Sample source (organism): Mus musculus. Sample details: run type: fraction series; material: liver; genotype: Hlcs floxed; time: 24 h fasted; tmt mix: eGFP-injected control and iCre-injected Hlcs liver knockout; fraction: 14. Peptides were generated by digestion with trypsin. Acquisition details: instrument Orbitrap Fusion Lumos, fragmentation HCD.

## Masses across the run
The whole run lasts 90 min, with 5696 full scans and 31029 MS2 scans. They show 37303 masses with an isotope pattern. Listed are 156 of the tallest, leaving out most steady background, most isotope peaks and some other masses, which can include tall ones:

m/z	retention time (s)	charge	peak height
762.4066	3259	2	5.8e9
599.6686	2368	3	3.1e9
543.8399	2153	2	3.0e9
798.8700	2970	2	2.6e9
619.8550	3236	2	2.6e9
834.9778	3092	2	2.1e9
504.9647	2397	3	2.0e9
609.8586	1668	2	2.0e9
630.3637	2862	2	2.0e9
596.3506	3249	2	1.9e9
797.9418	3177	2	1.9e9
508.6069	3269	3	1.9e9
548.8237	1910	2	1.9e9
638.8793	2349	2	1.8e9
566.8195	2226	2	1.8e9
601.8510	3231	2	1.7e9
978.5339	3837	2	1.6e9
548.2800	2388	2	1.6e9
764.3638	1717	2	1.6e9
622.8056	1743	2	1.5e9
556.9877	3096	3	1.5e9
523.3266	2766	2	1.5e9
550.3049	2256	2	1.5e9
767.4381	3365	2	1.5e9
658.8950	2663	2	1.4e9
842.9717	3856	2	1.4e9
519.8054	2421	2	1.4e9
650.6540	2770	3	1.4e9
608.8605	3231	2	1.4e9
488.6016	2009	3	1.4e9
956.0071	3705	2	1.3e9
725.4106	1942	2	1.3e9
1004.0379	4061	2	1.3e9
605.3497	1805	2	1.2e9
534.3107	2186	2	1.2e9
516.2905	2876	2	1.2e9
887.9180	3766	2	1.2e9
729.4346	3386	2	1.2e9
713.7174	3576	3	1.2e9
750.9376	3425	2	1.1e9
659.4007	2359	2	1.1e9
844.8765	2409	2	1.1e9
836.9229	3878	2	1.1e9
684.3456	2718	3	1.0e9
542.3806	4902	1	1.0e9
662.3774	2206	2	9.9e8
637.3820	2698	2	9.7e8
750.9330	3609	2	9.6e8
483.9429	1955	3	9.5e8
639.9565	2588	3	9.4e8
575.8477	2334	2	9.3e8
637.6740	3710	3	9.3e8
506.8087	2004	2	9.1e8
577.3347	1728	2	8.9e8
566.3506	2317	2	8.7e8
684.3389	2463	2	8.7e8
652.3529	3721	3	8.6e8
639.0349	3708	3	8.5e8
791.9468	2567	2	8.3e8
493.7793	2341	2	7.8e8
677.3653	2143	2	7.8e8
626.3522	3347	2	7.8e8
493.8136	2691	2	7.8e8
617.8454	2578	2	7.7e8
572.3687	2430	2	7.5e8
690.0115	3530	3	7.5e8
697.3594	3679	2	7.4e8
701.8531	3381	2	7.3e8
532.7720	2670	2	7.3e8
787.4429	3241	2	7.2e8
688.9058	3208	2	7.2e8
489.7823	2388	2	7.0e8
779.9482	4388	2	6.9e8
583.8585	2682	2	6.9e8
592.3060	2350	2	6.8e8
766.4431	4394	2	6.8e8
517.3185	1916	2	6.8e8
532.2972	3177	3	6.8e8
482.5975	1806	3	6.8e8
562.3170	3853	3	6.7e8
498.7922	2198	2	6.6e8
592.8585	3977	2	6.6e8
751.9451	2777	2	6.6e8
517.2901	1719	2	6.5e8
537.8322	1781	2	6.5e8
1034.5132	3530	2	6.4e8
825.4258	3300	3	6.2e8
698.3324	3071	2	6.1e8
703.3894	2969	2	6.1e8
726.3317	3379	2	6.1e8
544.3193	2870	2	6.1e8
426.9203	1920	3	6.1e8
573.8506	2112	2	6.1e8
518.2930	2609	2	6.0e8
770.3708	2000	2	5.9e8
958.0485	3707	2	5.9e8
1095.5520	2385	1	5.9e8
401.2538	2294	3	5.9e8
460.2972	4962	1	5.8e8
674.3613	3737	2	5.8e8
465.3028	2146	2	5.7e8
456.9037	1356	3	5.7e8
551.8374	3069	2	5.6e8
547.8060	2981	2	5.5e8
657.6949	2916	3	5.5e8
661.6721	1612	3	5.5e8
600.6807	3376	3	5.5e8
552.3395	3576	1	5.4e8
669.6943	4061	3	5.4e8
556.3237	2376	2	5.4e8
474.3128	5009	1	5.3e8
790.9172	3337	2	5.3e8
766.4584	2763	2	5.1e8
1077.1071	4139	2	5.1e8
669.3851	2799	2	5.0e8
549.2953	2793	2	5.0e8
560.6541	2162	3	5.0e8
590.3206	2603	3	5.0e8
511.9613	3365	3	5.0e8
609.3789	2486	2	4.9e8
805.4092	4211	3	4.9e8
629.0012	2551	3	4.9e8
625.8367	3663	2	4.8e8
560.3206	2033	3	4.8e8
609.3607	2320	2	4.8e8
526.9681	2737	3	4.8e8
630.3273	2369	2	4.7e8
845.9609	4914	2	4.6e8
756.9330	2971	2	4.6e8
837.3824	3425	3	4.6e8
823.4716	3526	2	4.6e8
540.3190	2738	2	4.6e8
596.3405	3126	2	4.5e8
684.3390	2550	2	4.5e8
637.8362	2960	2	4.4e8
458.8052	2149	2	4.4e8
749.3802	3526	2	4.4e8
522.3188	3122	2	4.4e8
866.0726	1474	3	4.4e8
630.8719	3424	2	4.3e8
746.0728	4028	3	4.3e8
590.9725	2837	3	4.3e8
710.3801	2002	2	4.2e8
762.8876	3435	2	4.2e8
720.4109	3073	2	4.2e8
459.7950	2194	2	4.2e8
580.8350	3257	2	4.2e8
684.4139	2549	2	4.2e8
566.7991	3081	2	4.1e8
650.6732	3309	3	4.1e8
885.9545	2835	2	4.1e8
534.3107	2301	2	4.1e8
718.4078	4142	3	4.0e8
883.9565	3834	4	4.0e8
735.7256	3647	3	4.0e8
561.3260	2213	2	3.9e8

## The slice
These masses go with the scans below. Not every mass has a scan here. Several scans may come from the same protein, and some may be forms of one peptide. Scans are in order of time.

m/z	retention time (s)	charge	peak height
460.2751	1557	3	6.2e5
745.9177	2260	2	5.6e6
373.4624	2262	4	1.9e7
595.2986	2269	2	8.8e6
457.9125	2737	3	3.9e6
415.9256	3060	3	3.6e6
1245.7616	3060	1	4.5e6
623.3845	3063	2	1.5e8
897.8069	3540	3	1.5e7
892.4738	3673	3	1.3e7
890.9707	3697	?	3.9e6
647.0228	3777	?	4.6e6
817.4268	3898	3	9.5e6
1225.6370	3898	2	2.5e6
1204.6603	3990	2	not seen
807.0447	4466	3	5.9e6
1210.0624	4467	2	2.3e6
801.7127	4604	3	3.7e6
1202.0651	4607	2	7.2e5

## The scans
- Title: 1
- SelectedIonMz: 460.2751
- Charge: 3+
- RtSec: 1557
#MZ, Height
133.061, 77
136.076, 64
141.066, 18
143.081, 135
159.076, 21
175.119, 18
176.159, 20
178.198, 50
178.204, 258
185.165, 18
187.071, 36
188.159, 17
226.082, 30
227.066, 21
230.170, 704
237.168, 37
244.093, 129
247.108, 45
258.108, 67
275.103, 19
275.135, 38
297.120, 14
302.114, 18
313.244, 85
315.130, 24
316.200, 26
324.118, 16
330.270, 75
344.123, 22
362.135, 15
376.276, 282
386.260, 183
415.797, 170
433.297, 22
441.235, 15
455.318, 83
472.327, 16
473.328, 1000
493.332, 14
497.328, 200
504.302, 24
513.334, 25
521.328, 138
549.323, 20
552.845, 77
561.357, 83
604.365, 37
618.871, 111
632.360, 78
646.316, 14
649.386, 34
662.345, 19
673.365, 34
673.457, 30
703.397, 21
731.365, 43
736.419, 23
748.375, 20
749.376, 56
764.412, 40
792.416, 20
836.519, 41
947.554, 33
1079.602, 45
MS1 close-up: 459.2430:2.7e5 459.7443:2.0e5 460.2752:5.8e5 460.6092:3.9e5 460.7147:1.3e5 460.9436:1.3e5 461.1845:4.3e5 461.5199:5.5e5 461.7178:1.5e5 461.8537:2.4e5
Call: AADQYK(tmt)PK(tmt)
Assignment confidence: 99%
From: Fatty acid synthase (Fasn, P19096)
Ions assigned: Y immonium at 136.076 | b2 at 143.081 | int(AD-CO) at 159.076 | int(AD) at 187.071 | tag ion at 230.170 | y2 2+ at 237.168 | int(DQ) at 244.093 | b3 at 258.108 | int(ADQ) at 315.130 | y1 at 376.276 | y3 2+ at 415.797 | y2-H2O at 455.318 | y2 at 473.328 | int(YK(tmt)-CO) at 493.332 | y4 2+ at 497.328 | int(YK(tmt)) at 521.328 | y5-NH3 2+ at 552.845 | y5 2+ at 561.357 | y6 2+ at 618.871 | int(QYK(tmt)) at 649.386 | int(DQYK(tmt)) at 764.412

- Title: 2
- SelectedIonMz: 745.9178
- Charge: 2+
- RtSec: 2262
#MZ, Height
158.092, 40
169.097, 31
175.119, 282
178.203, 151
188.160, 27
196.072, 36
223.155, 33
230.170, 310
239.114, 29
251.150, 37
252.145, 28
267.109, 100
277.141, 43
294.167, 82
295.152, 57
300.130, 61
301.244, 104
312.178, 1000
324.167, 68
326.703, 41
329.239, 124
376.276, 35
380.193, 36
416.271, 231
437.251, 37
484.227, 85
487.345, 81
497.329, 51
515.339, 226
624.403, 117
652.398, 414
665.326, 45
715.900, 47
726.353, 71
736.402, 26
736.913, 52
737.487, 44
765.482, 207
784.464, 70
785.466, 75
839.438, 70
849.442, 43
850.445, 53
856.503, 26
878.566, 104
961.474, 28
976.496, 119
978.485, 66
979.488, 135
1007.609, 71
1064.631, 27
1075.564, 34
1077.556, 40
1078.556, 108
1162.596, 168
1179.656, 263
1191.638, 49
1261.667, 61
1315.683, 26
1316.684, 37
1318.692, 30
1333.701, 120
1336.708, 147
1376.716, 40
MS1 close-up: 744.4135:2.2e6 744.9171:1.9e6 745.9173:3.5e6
Call: (tmt)-VSVHIIEGDHR
Assignment confidence: 99%
From: Fatty acid synthase (Fasn, P19096)
Ions assigned: y1-NH3 at 158.092 | y1 at 175.119 | int(HI-CO) at 223.155 | tag ion at 230.170 | int(HI) at 251.150 | y2-H2O at 294.167 | y2-NH3 at 295.152 | a1 at 301.244 | y2 at 312.178 | int(SVH) at 324.167 | b1 at 329.239 | b2 at 416.271 | int(SVHI) at 437.251 | y4 at 484.227 | a3 at 487.345 | b3-H2O at 497.329 | b3 at 515.339 | a4 at 624.403 | b4 at 652.398 | y6 at 726.353 | p-H2O 2+ at 736.913 | a5 at 737.487 | b5 at 765.482 | y7 at 839.438 | b6 at 878.566 | y8 at 976.496 | b7 at 1007.609 | b8 at 1064.631 | y9 at 1075.564 | y10 at 1162.596 | b9 at 1179.656

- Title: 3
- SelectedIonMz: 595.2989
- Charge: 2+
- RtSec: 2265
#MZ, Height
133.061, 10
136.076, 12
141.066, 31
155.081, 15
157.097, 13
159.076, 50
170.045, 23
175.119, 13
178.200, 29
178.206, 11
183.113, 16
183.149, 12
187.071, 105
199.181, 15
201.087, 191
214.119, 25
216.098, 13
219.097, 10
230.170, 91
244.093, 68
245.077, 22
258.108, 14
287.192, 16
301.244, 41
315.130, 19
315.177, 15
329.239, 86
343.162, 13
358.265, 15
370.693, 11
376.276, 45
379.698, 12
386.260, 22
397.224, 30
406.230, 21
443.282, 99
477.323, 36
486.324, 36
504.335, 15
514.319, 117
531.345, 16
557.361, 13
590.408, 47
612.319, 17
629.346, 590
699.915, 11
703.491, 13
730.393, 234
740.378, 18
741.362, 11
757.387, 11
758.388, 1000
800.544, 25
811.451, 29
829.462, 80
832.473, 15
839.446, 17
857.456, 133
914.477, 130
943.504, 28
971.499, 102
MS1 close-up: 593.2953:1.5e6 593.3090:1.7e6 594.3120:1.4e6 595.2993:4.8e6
Call: (tmt)-VNADEVGGEA
Assignment confidence: 99%
From: Beta-globin (Hbb-bs, A8DUK4)
Ions assigned: int(VG) at 157.097 | int(AD-CO) at 159.076 | int(AD) at 187.071 | y2-H2O at 201.087 | int(VGG) at 214.119 | y2 at 219.097 | tag ion at 230.170 | int(GGE) at 244.093 | int(DE) at 245.077 | y3-H2O at 258.108 | a1 at 301.244 | y4-H2O at 315.130 | b1 at 329.239 | int(EVGG) at 343.162 | b2 at 443.282 | a3 at 486.324 | b3 at 514.319 | b4-NH3 at 612.319 | b4 at 629.346 | a5 at 730.393 | b5-H2O at 740.378 | b5-NH3 at 741.362 | b5 at 758.388 | a6 at 829.462 | b6-H2O at 839.446 | b6 at 857.456 | b7 at 914.477 | a8 at 943.504 | b8 at 971.499

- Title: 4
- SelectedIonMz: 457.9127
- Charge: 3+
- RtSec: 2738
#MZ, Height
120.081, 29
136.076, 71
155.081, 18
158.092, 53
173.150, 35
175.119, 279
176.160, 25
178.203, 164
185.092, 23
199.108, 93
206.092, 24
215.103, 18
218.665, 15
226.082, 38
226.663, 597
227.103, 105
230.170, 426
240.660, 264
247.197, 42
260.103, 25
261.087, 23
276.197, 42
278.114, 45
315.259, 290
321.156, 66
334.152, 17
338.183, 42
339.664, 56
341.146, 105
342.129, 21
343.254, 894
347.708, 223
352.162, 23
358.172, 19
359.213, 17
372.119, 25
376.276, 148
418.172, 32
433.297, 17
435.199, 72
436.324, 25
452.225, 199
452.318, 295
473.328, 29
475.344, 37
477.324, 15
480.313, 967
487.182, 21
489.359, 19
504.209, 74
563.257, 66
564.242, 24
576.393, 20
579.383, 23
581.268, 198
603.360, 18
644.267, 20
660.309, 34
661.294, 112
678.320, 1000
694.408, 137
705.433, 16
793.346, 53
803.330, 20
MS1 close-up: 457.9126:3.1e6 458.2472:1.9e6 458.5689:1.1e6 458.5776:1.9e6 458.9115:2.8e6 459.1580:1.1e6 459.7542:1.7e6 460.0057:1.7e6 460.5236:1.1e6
Call: no confident match

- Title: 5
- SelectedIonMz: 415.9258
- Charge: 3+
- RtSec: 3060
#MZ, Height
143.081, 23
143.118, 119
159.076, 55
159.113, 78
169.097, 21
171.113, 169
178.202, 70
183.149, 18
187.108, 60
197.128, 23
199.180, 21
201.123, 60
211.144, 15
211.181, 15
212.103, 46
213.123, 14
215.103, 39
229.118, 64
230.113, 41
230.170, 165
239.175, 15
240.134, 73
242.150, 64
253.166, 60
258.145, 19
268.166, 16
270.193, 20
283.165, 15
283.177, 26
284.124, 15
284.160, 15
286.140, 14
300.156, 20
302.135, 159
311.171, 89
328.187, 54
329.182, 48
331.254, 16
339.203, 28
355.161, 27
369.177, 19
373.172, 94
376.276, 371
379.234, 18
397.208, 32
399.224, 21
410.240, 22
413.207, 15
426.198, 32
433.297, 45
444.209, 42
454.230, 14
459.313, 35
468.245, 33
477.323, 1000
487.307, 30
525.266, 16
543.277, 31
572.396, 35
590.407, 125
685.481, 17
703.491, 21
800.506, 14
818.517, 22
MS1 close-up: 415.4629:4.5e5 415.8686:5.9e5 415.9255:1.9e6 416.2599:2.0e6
Call: VAASVDLITK(tmt)
Assignment confidence: 99%
From: Fatty acid synthase (Fasn, P19096)
Ions assigned: int(AA) at 143.081 | a2 at 143.118 | int(AS) at 159.076 | int(SV-CO) at 159.113 | int(SV-H2O) at 169.097 | b2 at 171.113 | int(SV) at 187.108 | int(DL-CO) at 201.123 | int(AAS-H2O) at 212.103 | int(VD) at 215.103 | int(DL) at 229.118 | int(AAS) at 230.113 | tag ion at 230.170 | int(ASV-H2O) at 240.134 | b3 at 242.150 | int(ASV) at 258.145 | int(SVD-H2O) at 284.124 | int(SVD) at 302.135 | b4-H2O at 311.171 | int(VDL) at 328.187 | b4 at 329.182 | int(ASVD) at 373.172 | y1 at 376.276 | b5-H2O at 410.240 | y2-H2O at 459.313 | y2 at 477.323 | b6-H2O at 525.266 | b6 at 543.277 | y3-H2O at 572.396 | y3 at 590.407 | y4-H2O at 685.481 | y4 at 703.491 | y5-H2O at 800.506 | y5 at 818.517

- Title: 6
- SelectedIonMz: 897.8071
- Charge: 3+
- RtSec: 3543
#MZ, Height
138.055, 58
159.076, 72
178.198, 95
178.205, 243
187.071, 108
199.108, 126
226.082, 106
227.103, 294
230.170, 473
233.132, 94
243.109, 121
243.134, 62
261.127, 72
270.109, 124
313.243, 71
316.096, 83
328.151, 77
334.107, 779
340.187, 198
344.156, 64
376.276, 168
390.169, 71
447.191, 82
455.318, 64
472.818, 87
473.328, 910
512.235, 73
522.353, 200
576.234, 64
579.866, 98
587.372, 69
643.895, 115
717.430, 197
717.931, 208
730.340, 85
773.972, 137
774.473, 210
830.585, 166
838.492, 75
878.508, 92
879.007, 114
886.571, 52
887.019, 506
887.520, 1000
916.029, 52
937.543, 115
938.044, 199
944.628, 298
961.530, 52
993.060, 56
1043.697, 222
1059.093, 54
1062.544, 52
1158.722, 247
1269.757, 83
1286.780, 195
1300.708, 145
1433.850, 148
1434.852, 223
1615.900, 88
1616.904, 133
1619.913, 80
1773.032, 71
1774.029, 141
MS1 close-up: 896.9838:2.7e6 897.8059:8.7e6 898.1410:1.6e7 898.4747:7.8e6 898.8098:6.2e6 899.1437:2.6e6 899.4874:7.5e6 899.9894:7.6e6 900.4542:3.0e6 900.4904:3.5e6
Call: DAM(ox)LENQTPELFQDVNK(tmt)PK(tmt)
Assignment confidence: 99%
From: Fatty acid synthase (Fasn, P19096)
Ions assigned: a2 at 159.076 | b2 at 187.071 | int(TP) at 199.108 | int(PE) at 227.103 | tag ion at 230.170 | int(M(ox)L-CO) at 233.132 | int(NQ) at 243.109 | int(LE) at 243.134 | int(M(ox)L) at 261.127 | b3-CH4SO at 270.109 | b3-H2O at 316.096 | int(TPE) at 328.151 | b3 at 334.107 | int(PEL) at 340.187 | int(NQT) at 344.156 | y1 at 376.276 | int(M(ox)LE) at 390.169 | b4 at 447.191 | y2-H2O at 455.318 | y4 2+ at 472.818 | y2 at 473.328 | b5-CH4SO at 512.235 | y5 2+ at 522.353 | b5 at 576.234 | y6 2+ at 579.866 | y7 2+ at 643.895 | y8 2+ at 717.430 | y8 2+ M+1 at 717.931 | int(PELFQD) at 730.340 | y9 2+ at 773.972 | y9 2+ M+1 at 774.473 | y3 at 830.585 | y10 2+ at 838.492 | y11-NH3 2+ at 878.508 | y11-NH3 2+ M+1 at 879.007 | y11 2+ at 887.019 | y11 2+ M+1 at 887.520 | y12 2+ at 937.543 | y12 2+ M+1 at 938.044 | y4 at 944.628 | y13-NH3 2+ at 993.060 | y5 at 1043.697 | y6 at 1158.722 | y7-NH3 at 1269.757 | y7 at 1286.780 | y8 at 1433.850 | y8 M+1 at 1434.852 | y11 at 1773.032 | y11 M+1 at 1774.029

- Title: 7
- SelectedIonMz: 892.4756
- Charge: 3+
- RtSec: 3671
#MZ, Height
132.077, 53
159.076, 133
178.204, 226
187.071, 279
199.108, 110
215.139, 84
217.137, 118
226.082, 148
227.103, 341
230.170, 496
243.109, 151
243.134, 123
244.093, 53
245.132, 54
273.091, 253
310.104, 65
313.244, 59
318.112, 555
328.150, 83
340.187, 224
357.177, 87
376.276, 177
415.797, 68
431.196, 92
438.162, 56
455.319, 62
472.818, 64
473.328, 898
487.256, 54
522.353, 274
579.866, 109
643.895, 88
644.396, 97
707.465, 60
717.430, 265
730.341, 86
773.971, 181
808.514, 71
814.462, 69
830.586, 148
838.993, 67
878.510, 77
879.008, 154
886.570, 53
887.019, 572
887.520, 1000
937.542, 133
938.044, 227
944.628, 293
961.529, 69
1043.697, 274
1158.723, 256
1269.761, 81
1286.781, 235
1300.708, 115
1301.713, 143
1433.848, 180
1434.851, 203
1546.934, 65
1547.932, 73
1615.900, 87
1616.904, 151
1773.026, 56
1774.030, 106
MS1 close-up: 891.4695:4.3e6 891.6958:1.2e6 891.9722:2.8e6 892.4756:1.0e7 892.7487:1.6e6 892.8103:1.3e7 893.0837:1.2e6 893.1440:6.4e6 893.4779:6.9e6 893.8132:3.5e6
Compared with scan 6, this peptide measures about 15.99 Da lighter. Shared peaks include scan 6's y7, y7 2+, y8, y8 2+, y9 2+, y11, y11 2+ and y12 2+. Moved by the same mass: scan 6's b3 to 318.112, b4 to 431.196.
Call: DAMLENQTPELFQDVNK(tmt)PK(tmt)
Assignment confidence: 99%
From: Fatty acid synthase (Fasn, P19096)
Ions assigned: a2 at 159.076 | b2 at 187.071 | int(TP) at 199.108 | int(LE-CO) at 215.139 | int(ML-CO) at 217.137 | int(EN-H2O) at 226.082 | int(PE) at 227.103 | tag ion at 230.170 | int(NQ) at 243.109 | int(LE) at 243.134 | int(EN) at 244.093 | int(ML) at 245.132 | b3 at 318.112 | int(TPE) at 328.150 | int(PEL) at 340.187 | int(LEN) at 357.177 | y1 at 376.276 | y3 2+ at 415.797 | b4 at 431.196 | y2-H2O at 455.319 | y4 2+ at 472.818 | y2 at 473.328 | int(PELF) at 487.256 | y5 2+ at 522.353 | y6 2+ at 579.866 | y7 2+ at 643.895 | y7 2+ M+1 at 644.396 | y8 2+ at 717.430 | int(PELFQD) at 730.341 | y9 2+ at 773.971 | y3 at 830.586 | y11-NH3 2+ at 878.510 | y11-NH3 2+ M+1 at 879.008 | y11 2+ at 887.019 | y11 2+ M+1 at 887.520 | y12 2+ at 937.542 | y12 2+ M+1 at 938.044 | y4 at 944.628 | y5 at 1043.697 | y6 at 1158.723 | y7-NH3 at 1269.761 | y7 at 1286.781 | y8 at 1433.848 | y8 M+1 at 1434.851 | y9 at 1546.934 | y9 M+1 at 1547.932 | y11 at 1773.026 | y11 M+1 at 1774.030

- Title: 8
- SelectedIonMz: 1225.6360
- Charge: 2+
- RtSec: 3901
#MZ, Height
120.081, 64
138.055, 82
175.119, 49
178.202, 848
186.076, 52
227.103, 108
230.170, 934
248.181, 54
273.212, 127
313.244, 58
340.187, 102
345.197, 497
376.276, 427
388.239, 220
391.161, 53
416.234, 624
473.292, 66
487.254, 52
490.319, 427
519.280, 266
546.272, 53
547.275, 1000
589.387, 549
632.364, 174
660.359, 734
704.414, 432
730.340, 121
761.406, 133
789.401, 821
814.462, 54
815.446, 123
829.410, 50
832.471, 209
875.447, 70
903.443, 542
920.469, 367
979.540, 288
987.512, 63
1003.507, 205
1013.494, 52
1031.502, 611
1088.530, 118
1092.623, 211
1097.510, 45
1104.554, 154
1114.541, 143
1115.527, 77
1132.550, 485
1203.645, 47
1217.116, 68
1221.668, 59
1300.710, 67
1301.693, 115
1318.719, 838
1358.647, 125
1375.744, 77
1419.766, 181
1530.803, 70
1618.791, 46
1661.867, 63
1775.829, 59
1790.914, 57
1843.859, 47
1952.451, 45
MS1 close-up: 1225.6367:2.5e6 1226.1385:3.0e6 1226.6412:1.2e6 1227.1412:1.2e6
Call: (tmt)-DAMLENQTPELFQDVNK(tmt)
Assignment confidence: 99%
From: Fatty acid synthase (Fasn, P19096)
Ions assigned: F immonium at 120.081 | int(PE) at 227.103 | tag ion at 230.170 | int(PEL) at 340.187 | b1 at 345.197 | y1 at 376.276 | a2 at 388.239 | int(FQD) at 391.161 | b2 at 416.234 | y2-NH3 at 473.292 | int(PELF) at 487.254 | y2 at 490.319 | a3 at 519.280 | b3 at 547.275 | y3 at 589.387 | a4 at 632.364 | b4 at 660.359 | y4 at 704.414 | int(PELFQD) at 730.340 | a5 at 761.406 | b5 at 789.401 | y5-H2O at 814.462 | y5-NH3 at 815.446 | y5 at 832.471 | a6 at 875.447 | b6 at 903.443 | y6 at 979.540 | a7 at 1003.507 | b7-H2O at 1013.494 | b7 at 1031.502 | y7 at 1092.623 | a8 at 1104.554 | b8-H2O at 1114.541 | b8-NH3 at 1115.527 | b8 at 1132.550 | p-NH3 2+ at 1217.116 | y8 at 1221.668 | y9-H2O at 1300.710 | y9-NH3 at 1301.693 | y9 at 1318.719 | b10 at 1358.647 | y10 at 1419.766 | y11-NH3 at 1530.803 | b12 at 1618.791 | y12 at 1661.867 | y13 at 1790.914 | b14-H2O at 1843.859

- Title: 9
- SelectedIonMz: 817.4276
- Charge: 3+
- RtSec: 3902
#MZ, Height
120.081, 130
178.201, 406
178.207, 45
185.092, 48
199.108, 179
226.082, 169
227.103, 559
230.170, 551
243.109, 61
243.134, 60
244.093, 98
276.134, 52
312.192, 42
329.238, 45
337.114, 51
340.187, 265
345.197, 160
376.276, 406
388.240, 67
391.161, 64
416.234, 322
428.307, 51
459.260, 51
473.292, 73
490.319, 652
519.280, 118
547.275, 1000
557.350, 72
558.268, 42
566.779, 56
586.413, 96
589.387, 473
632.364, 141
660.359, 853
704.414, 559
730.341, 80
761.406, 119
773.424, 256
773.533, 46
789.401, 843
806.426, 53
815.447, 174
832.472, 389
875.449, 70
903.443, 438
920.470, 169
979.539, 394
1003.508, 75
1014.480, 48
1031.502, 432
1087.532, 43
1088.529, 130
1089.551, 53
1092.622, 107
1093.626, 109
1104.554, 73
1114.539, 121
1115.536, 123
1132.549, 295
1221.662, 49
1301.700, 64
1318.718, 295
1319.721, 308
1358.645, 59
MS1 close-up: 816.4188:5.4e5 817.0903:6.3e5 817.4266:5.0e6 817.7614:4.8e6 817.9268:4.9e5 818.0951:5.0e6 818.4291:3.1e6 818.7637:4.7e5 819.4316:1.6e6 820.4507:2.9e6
Same neutral mass as scan 8, in a different charge state and at about the same time. The peaks in common include that scan's y2, y3, y4, y5, y6, y7, y8 and y9.
Call: (tmt)-DAMLENQTPELFQDVNK(tmt)
Assignment confidence: 99%
From: Fatty acid synthase (Fasn, P19096)
Ions assigned: F immonium at 120.081 | int(TP) at 199.108 | int(EN-H2O) at 226.082 | int(PE) at 227.103 | tag ion at 230.170 | int(NQ) at 243.109 | int(LE) at 243.134 | int(EN) at 244.093 | int(FQ) at 276.134 | int(PEL) at 340.187 | b1 at 345.197 | y1 at 376.276 | a2 at 388.240 | int(FQD) at 391.161 | b2 at 416.234 | y2-NH3 at 473.292 | y2 at 490.319 | a3 at 519.280 | b3 at 547.275 | y3 at 589.387 | a4 at 632.364 | b4 at 660.359 | y4 at 704.414 | int(PELFQD) at 730.341 | a5 at 761.406 | b5 at 789.401 | y5-NH3 at 815.447 | y5 at 832.472 | a6 at 875.449 | b6 at 903.443 | y6 at 979.539 | a7 at 1003.508 | b7-NH3 at 1014.480 | b7 at 1031.502 | y7 at 1092.622 | y7 M+1 at 1093.626 | a8 at 1104.554 | b8-H2O at 1114.539 | b8-H2O M+1 at 1115.536 | b8 at 1132.549 | y8 at 1221.662 | y9-NH3 at 1301.700 | y9 at 1318.718 | y9 M+1 at 1319.721 | b10 at 1358.645

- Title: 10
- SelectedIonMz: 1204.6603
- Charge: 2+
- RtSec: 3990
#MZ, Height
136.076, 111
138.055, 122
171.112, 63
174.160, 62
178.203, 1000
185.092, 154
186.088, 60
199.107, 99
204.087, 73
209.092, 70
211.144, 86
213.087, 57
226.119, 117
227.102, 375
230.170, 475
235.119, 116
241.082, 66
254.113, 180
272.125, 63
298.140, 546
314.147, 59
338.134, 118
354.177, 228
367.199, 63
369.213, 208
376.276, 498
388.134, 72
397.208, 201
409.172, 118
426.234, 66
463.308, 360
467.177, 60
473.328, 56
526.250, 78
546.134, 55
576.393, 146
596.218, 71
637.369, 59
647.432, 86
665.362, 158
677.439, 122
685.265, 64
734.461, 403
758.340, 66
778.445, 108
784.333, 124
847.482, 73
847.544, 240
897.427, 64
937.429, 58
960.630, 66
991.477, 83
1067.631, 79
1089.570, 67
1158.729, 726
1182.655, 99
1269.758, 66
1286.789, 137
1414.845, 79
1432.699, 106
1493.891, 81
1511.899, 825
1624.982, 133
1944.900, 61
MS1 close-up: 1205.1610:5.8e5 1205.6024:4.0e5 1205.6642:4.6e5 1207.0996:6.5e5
Call: EEEPEAVLPGAQPTLISAISK(tmt)
Assignment confidence: 99%
From: Fatty acid synthase (Fasn, P19096)
Ions assigned: int(AV) at 171.112 | int(PT) at 199.107 | int(EP-H2O) at 209.092 | int(LP) at 211.144 | int(QP) at 226.119 | int(EP) at 227.102 | tag ion at 230.170 | b2-H2O at 241.082 | int(PEA) at 298.140 | int(PGAQ) at 354.177 | y1 at 376.276 | b3 at 388.134 | int(PEAV) at 397.208 | y2 at 463.308 | b4-H2O at 467.177 | y3 at 576.393 | b5-H2O at 596.218 | y4 at 647.432 | b6 at 685.265 | y5 at 734.461 | b7 at 784.333 | y6 at 847.544 | b8 at 897.427 | y7 at 960.630 | y9 at 1158.729 | y10-NH3 at 1269.758 | y10 at 1286.789 | y12 at 1414.845 | y13-H2O at 1493.891 | y13 at 1511.899 | y14 at 1624.982

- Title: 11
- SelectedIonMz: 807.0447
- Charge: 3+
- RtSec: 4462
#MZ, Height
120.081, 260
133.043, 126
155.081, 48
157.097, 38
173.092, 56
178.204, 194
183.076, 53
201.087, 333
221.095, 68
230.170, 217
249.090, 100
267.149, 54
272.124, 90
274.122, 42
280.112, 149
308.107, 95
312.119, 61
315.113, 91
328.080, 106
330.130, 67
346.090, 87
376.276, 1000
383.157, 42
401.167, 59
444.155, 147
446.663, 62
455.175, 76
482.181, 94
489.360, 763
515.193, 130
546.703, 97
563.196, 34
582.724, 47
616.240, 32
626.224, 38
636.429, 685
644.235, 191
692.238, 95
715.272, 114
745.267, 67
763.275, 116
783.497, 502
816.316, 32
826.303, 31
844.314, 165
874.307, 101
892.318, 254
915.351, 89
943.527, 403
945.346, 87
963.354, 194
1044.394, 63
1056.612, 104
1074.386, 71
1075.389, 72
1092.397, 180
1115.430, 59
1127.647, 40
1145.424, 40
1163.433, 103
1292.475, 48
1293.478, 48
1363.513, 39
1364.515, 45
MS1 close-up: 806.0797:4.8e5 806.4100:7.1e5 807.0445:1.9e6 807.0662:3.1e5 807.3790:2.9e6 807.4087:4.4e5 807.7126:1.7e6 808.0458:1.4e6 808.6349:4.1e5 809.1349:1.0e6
Call: M(ox)TPGC(cam)EAEAEAEALC(cam)FFIK(tmt)
Assignment confidence: 98%
From: Fatty acid synthase (Fasn, P19096)
Ions assigned: F immonium at 120.081 | C(cam) immonium at 133.043 | int(PG) at 155.081 | int(EA-CO) at 173.092 | int(EA-H2O) at 183.076 | int(EA) at 201.087 | a2 at 221.095 | tag ion at 230.170 | b2 at 249.090 | int(AEA) at 272.124 | int(LC(cam)) at 274.122 | int(C(cam)F-CO) at 280.112 | int(C(cam)F) at 308.107 | int(EAE-H2O) at 312.119 | int(PGC(cam)) at 315.113 | int(EAE) at 330.130 | y1 at 376.276 | int(EAEA) at 401.167 | int(PGC(cam)E) at 444.155 | int(C(cam)FF) at 455.175 | y2 at 489.360 | int(PGC(cam)EA) at 515.193 | b5 at 563.196 | y3 at 636.429 | int(PGC(cam)EAE) at 644.235 | b6 at 692.238 | b7-H2O at 745.267 | b7 at 763.275 | y4 at 783.497 | b8-H2O at 874.307 | b8 at 892.318 | y5 at 943.527 | b9-H2O at 945.346 | b9 at 963.354 | y6 at 1056.612 | b10-H2O at 1074.386 | b10-H2O M+1 at 1075.389 | b10 at 1092.397 | y7 at 1127.647 | b11-H2O at 1145.424 | b11 at 1163.433 | b12 at 1292.475 | b12 M+1 at 1293.478 | b13 at 1363.513 | b13 M+1 at 1364.515

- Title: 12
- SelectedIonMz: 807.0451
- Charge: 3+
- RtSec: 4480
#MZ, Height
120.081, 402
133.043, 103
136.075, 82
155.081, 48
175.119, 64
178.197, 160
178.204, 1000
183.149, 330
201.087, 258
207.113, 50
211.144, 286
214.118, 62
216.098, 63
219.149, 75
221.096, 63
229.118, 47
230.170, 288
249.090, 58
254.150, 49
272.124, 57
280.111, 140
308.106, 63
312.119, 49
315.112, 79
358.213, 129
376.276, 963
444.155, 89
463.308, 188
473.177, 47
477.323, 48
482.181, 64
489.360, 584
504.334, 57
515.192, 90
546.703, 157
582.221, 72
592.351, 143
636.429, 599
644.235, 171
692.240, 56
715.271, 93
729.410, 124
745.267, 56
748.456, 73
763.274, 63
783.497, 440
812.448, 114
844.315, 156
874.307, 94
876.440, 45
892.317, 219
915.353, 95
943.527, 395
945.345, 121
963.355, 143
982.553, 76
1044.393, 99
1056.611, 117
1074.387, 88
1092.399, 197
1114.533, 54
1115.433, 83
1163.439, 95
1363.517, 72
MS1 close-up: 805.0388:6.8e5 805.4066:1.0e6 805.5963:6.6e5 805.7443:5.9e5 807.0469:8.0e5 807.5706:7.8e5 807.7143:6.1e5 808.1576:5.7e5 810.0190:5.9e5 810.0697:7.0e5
The same precursor as scan 11 and at about the same time. Shared peaks include scan 11's b11, b13, y1, y2, y3, y4, y5 and y6.
Call: M(ox)TPGC(cam)EAEAEAEALC(cam)FFIK(tmt)
Assignment confidence: 98%
From: Fatty acid synthase (Fasn, P19096)
Ions assigned: F immonium at 120.081 | C(cam) immonium at 133.043 | int(PG) at 155.081 | int(EA) at 201.087 | a2 at 221.096 | tag ion at 230.170 | b2 at 249.090 | int(AEA) at 272.124 | int(C(cam)F-CO) at 280.111 | int(C(cam)F) at 308.106 | int(PGC(cam)) at 315.112 | y1 at 376.276 | int(PGC(cam)E) at 444.155 | y2 at 489.360 | int(PGC(cam)EA) at 515.192 | y3 at 636.429 | int(PGC(cam)EAE) at 644.235 | b6 at 692.240 | b7-H2O at 745.267 | b7 at 763.274 | y4 at 783.497 | b8-H2O at 874.307 | b8 at 892.317 | y5 at 943.527 | b9-H2O at 945.345 | b9 at 963.355 | y6 at 1056.611 | b10-H2O at 1074.387 | b10 at 1092.399 | b11 at 1163.439 | b13 at 1363.517

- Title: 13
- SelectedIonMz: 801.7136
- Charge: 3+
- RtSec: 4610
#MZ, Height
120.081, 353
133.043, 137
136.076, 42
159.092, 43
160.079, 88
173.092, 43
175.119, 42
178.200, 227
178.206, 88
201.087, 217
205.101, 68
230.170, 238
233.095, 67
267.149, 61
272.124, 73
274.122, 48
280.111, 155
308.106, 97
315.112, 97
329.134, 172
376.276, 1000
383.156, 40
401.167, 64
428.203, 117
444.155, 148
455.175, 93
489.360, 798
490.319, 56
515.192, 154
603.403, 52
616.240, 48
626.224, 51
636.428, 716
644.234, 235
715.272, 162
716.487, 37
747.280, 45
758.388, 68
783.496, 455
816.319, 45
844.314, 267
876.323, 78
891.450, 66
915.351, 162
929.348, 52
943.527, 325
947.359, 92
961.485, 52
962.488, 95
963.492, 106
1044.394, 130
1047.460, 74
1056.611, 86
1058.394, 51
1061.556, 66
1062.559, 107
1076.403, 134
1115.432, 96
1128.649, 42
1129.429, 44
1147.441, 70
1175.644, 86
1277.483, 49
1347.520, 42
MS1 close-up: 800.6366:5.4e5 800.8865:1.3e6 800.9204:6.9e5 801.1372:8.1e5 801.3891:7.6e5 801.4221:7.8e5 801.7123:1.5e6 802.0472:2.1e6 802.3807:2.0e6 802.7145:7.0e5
Against scan 11, the neutral mass is about 15.99 Da lighter. Recurring here: scan 11's y1, y2, y3, y4, y5 and y6. Moved by the same mass: that scan's b2 to 233.095, b7 to 747.280, b8 to 876.323, b9 to 947.359, b10 to 1076.403.
Call: MTPGC(cam)EAEAEAEALC(cam)FFIK(tmt)
Assignment confidence: 99%
From: Fatty acid synthase (Fasn, P19096)
Ions assigned: F immonium at 120.081 | C(cam) immonium at 133.043 | int(EA-CO) at 173.092 | int(EA) at 201.087 | a2 at 205.101 | tag ion at 230.170 | b2 at 233.095 | int(AEA) at 272.124 | int(LC(cam)) at 274.122 | int(C(cam)F-CO) at 280.111 | int(C(cam)F) at 308.106 | int(PGC(cam)) at 315.112 | y1 at 376.276 | int(EAEA) at 401.167 | int(PGC(cam)E) at 444.155 | int(C(cam)FF) at 455.175 | y2 at 489.360 | int(PGC(cam)EA) at 515.192 | y3 at 636.428 | int(PGC(cam)EAE) at 644.234 | b7 at 747.280 | y4 at 783.496 | b8 at 876.323 | b9-H2O at 929.348 | y5 at 943.527 | b9 at 947.359 | y6 at 1056.611 | b10-H2O at 1058.394 | b10 at 1076.403 | b11-H2O at 1129.429 | b11 at 1147.441 | b13 at 1347.520

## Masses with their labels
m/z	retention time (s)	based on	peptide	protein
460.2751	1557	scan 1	AADQYK(tmt)PK(tmt)	Fasn
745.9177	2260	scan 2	(tmt)-VSVHIIEGDHR	Fasn
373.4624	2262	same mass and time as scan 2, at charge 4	(tmt)-VSVHIIEGDHR	Fasn
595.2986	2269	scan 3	(tmt)-VNADEVGGEA	Hbb-bs
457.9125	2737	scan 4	unassigned	-
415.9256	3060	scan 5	VAASVDLITK(tmt)	Fasn
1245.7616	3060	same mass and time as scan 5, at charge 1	VAASVDLITK(tmt)	Fasn
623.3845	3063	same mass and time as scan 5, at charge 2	VAASVDLITK(tmt)	Fasn
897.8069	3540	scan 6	DAM(ox)LENQTPELFQDVNK(tmt)PK(tmt)	Fasn
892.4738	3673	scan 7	DAMLENQTPELFQDVNK(tmt)PK(tmt)	Fasn
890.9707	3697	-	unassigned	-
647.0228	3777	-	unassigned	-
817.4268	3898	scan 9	(tmt)-DAMLENQTPELFQDVNK(tmt)	Fasn
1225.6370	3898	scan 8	(tmt)-DAMLENQTPELFQDVNK(tmt)	Fasn
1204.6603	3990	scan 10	EEEPEAVLPGAQPTLISAISK(tmt)	Fasn
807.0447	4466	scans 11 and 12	M(ox)TPGC(cam)EAEAEAEALC(cam)FFIK(tmt)	Fasn
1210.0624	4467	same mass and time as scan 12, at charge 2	M(ox)TPGC(cam)EAEAEAEALC(cam)FFIK(tmt)	Fasn
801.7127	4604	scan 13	MTPGC(cam)EAEAEAEALC(cam)FFIK(tmt)	Fasn
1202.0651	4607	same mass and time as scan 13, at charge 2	MTPGC(cam)EAEAEAEALC(cam)FFIK(tmt)	Fasn

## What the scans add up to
- Scans 1, 2, 5, 6, 7, 8, 9, 10, 11, 12 and 13: 7 peptides of Fatty acid synthase (Fasn, P19096). These scans cover residues 1851-1871, 1970-1988, 2348-2366, 2390-2399, 2422-2429 and 2465-2475 of its 2504 residues.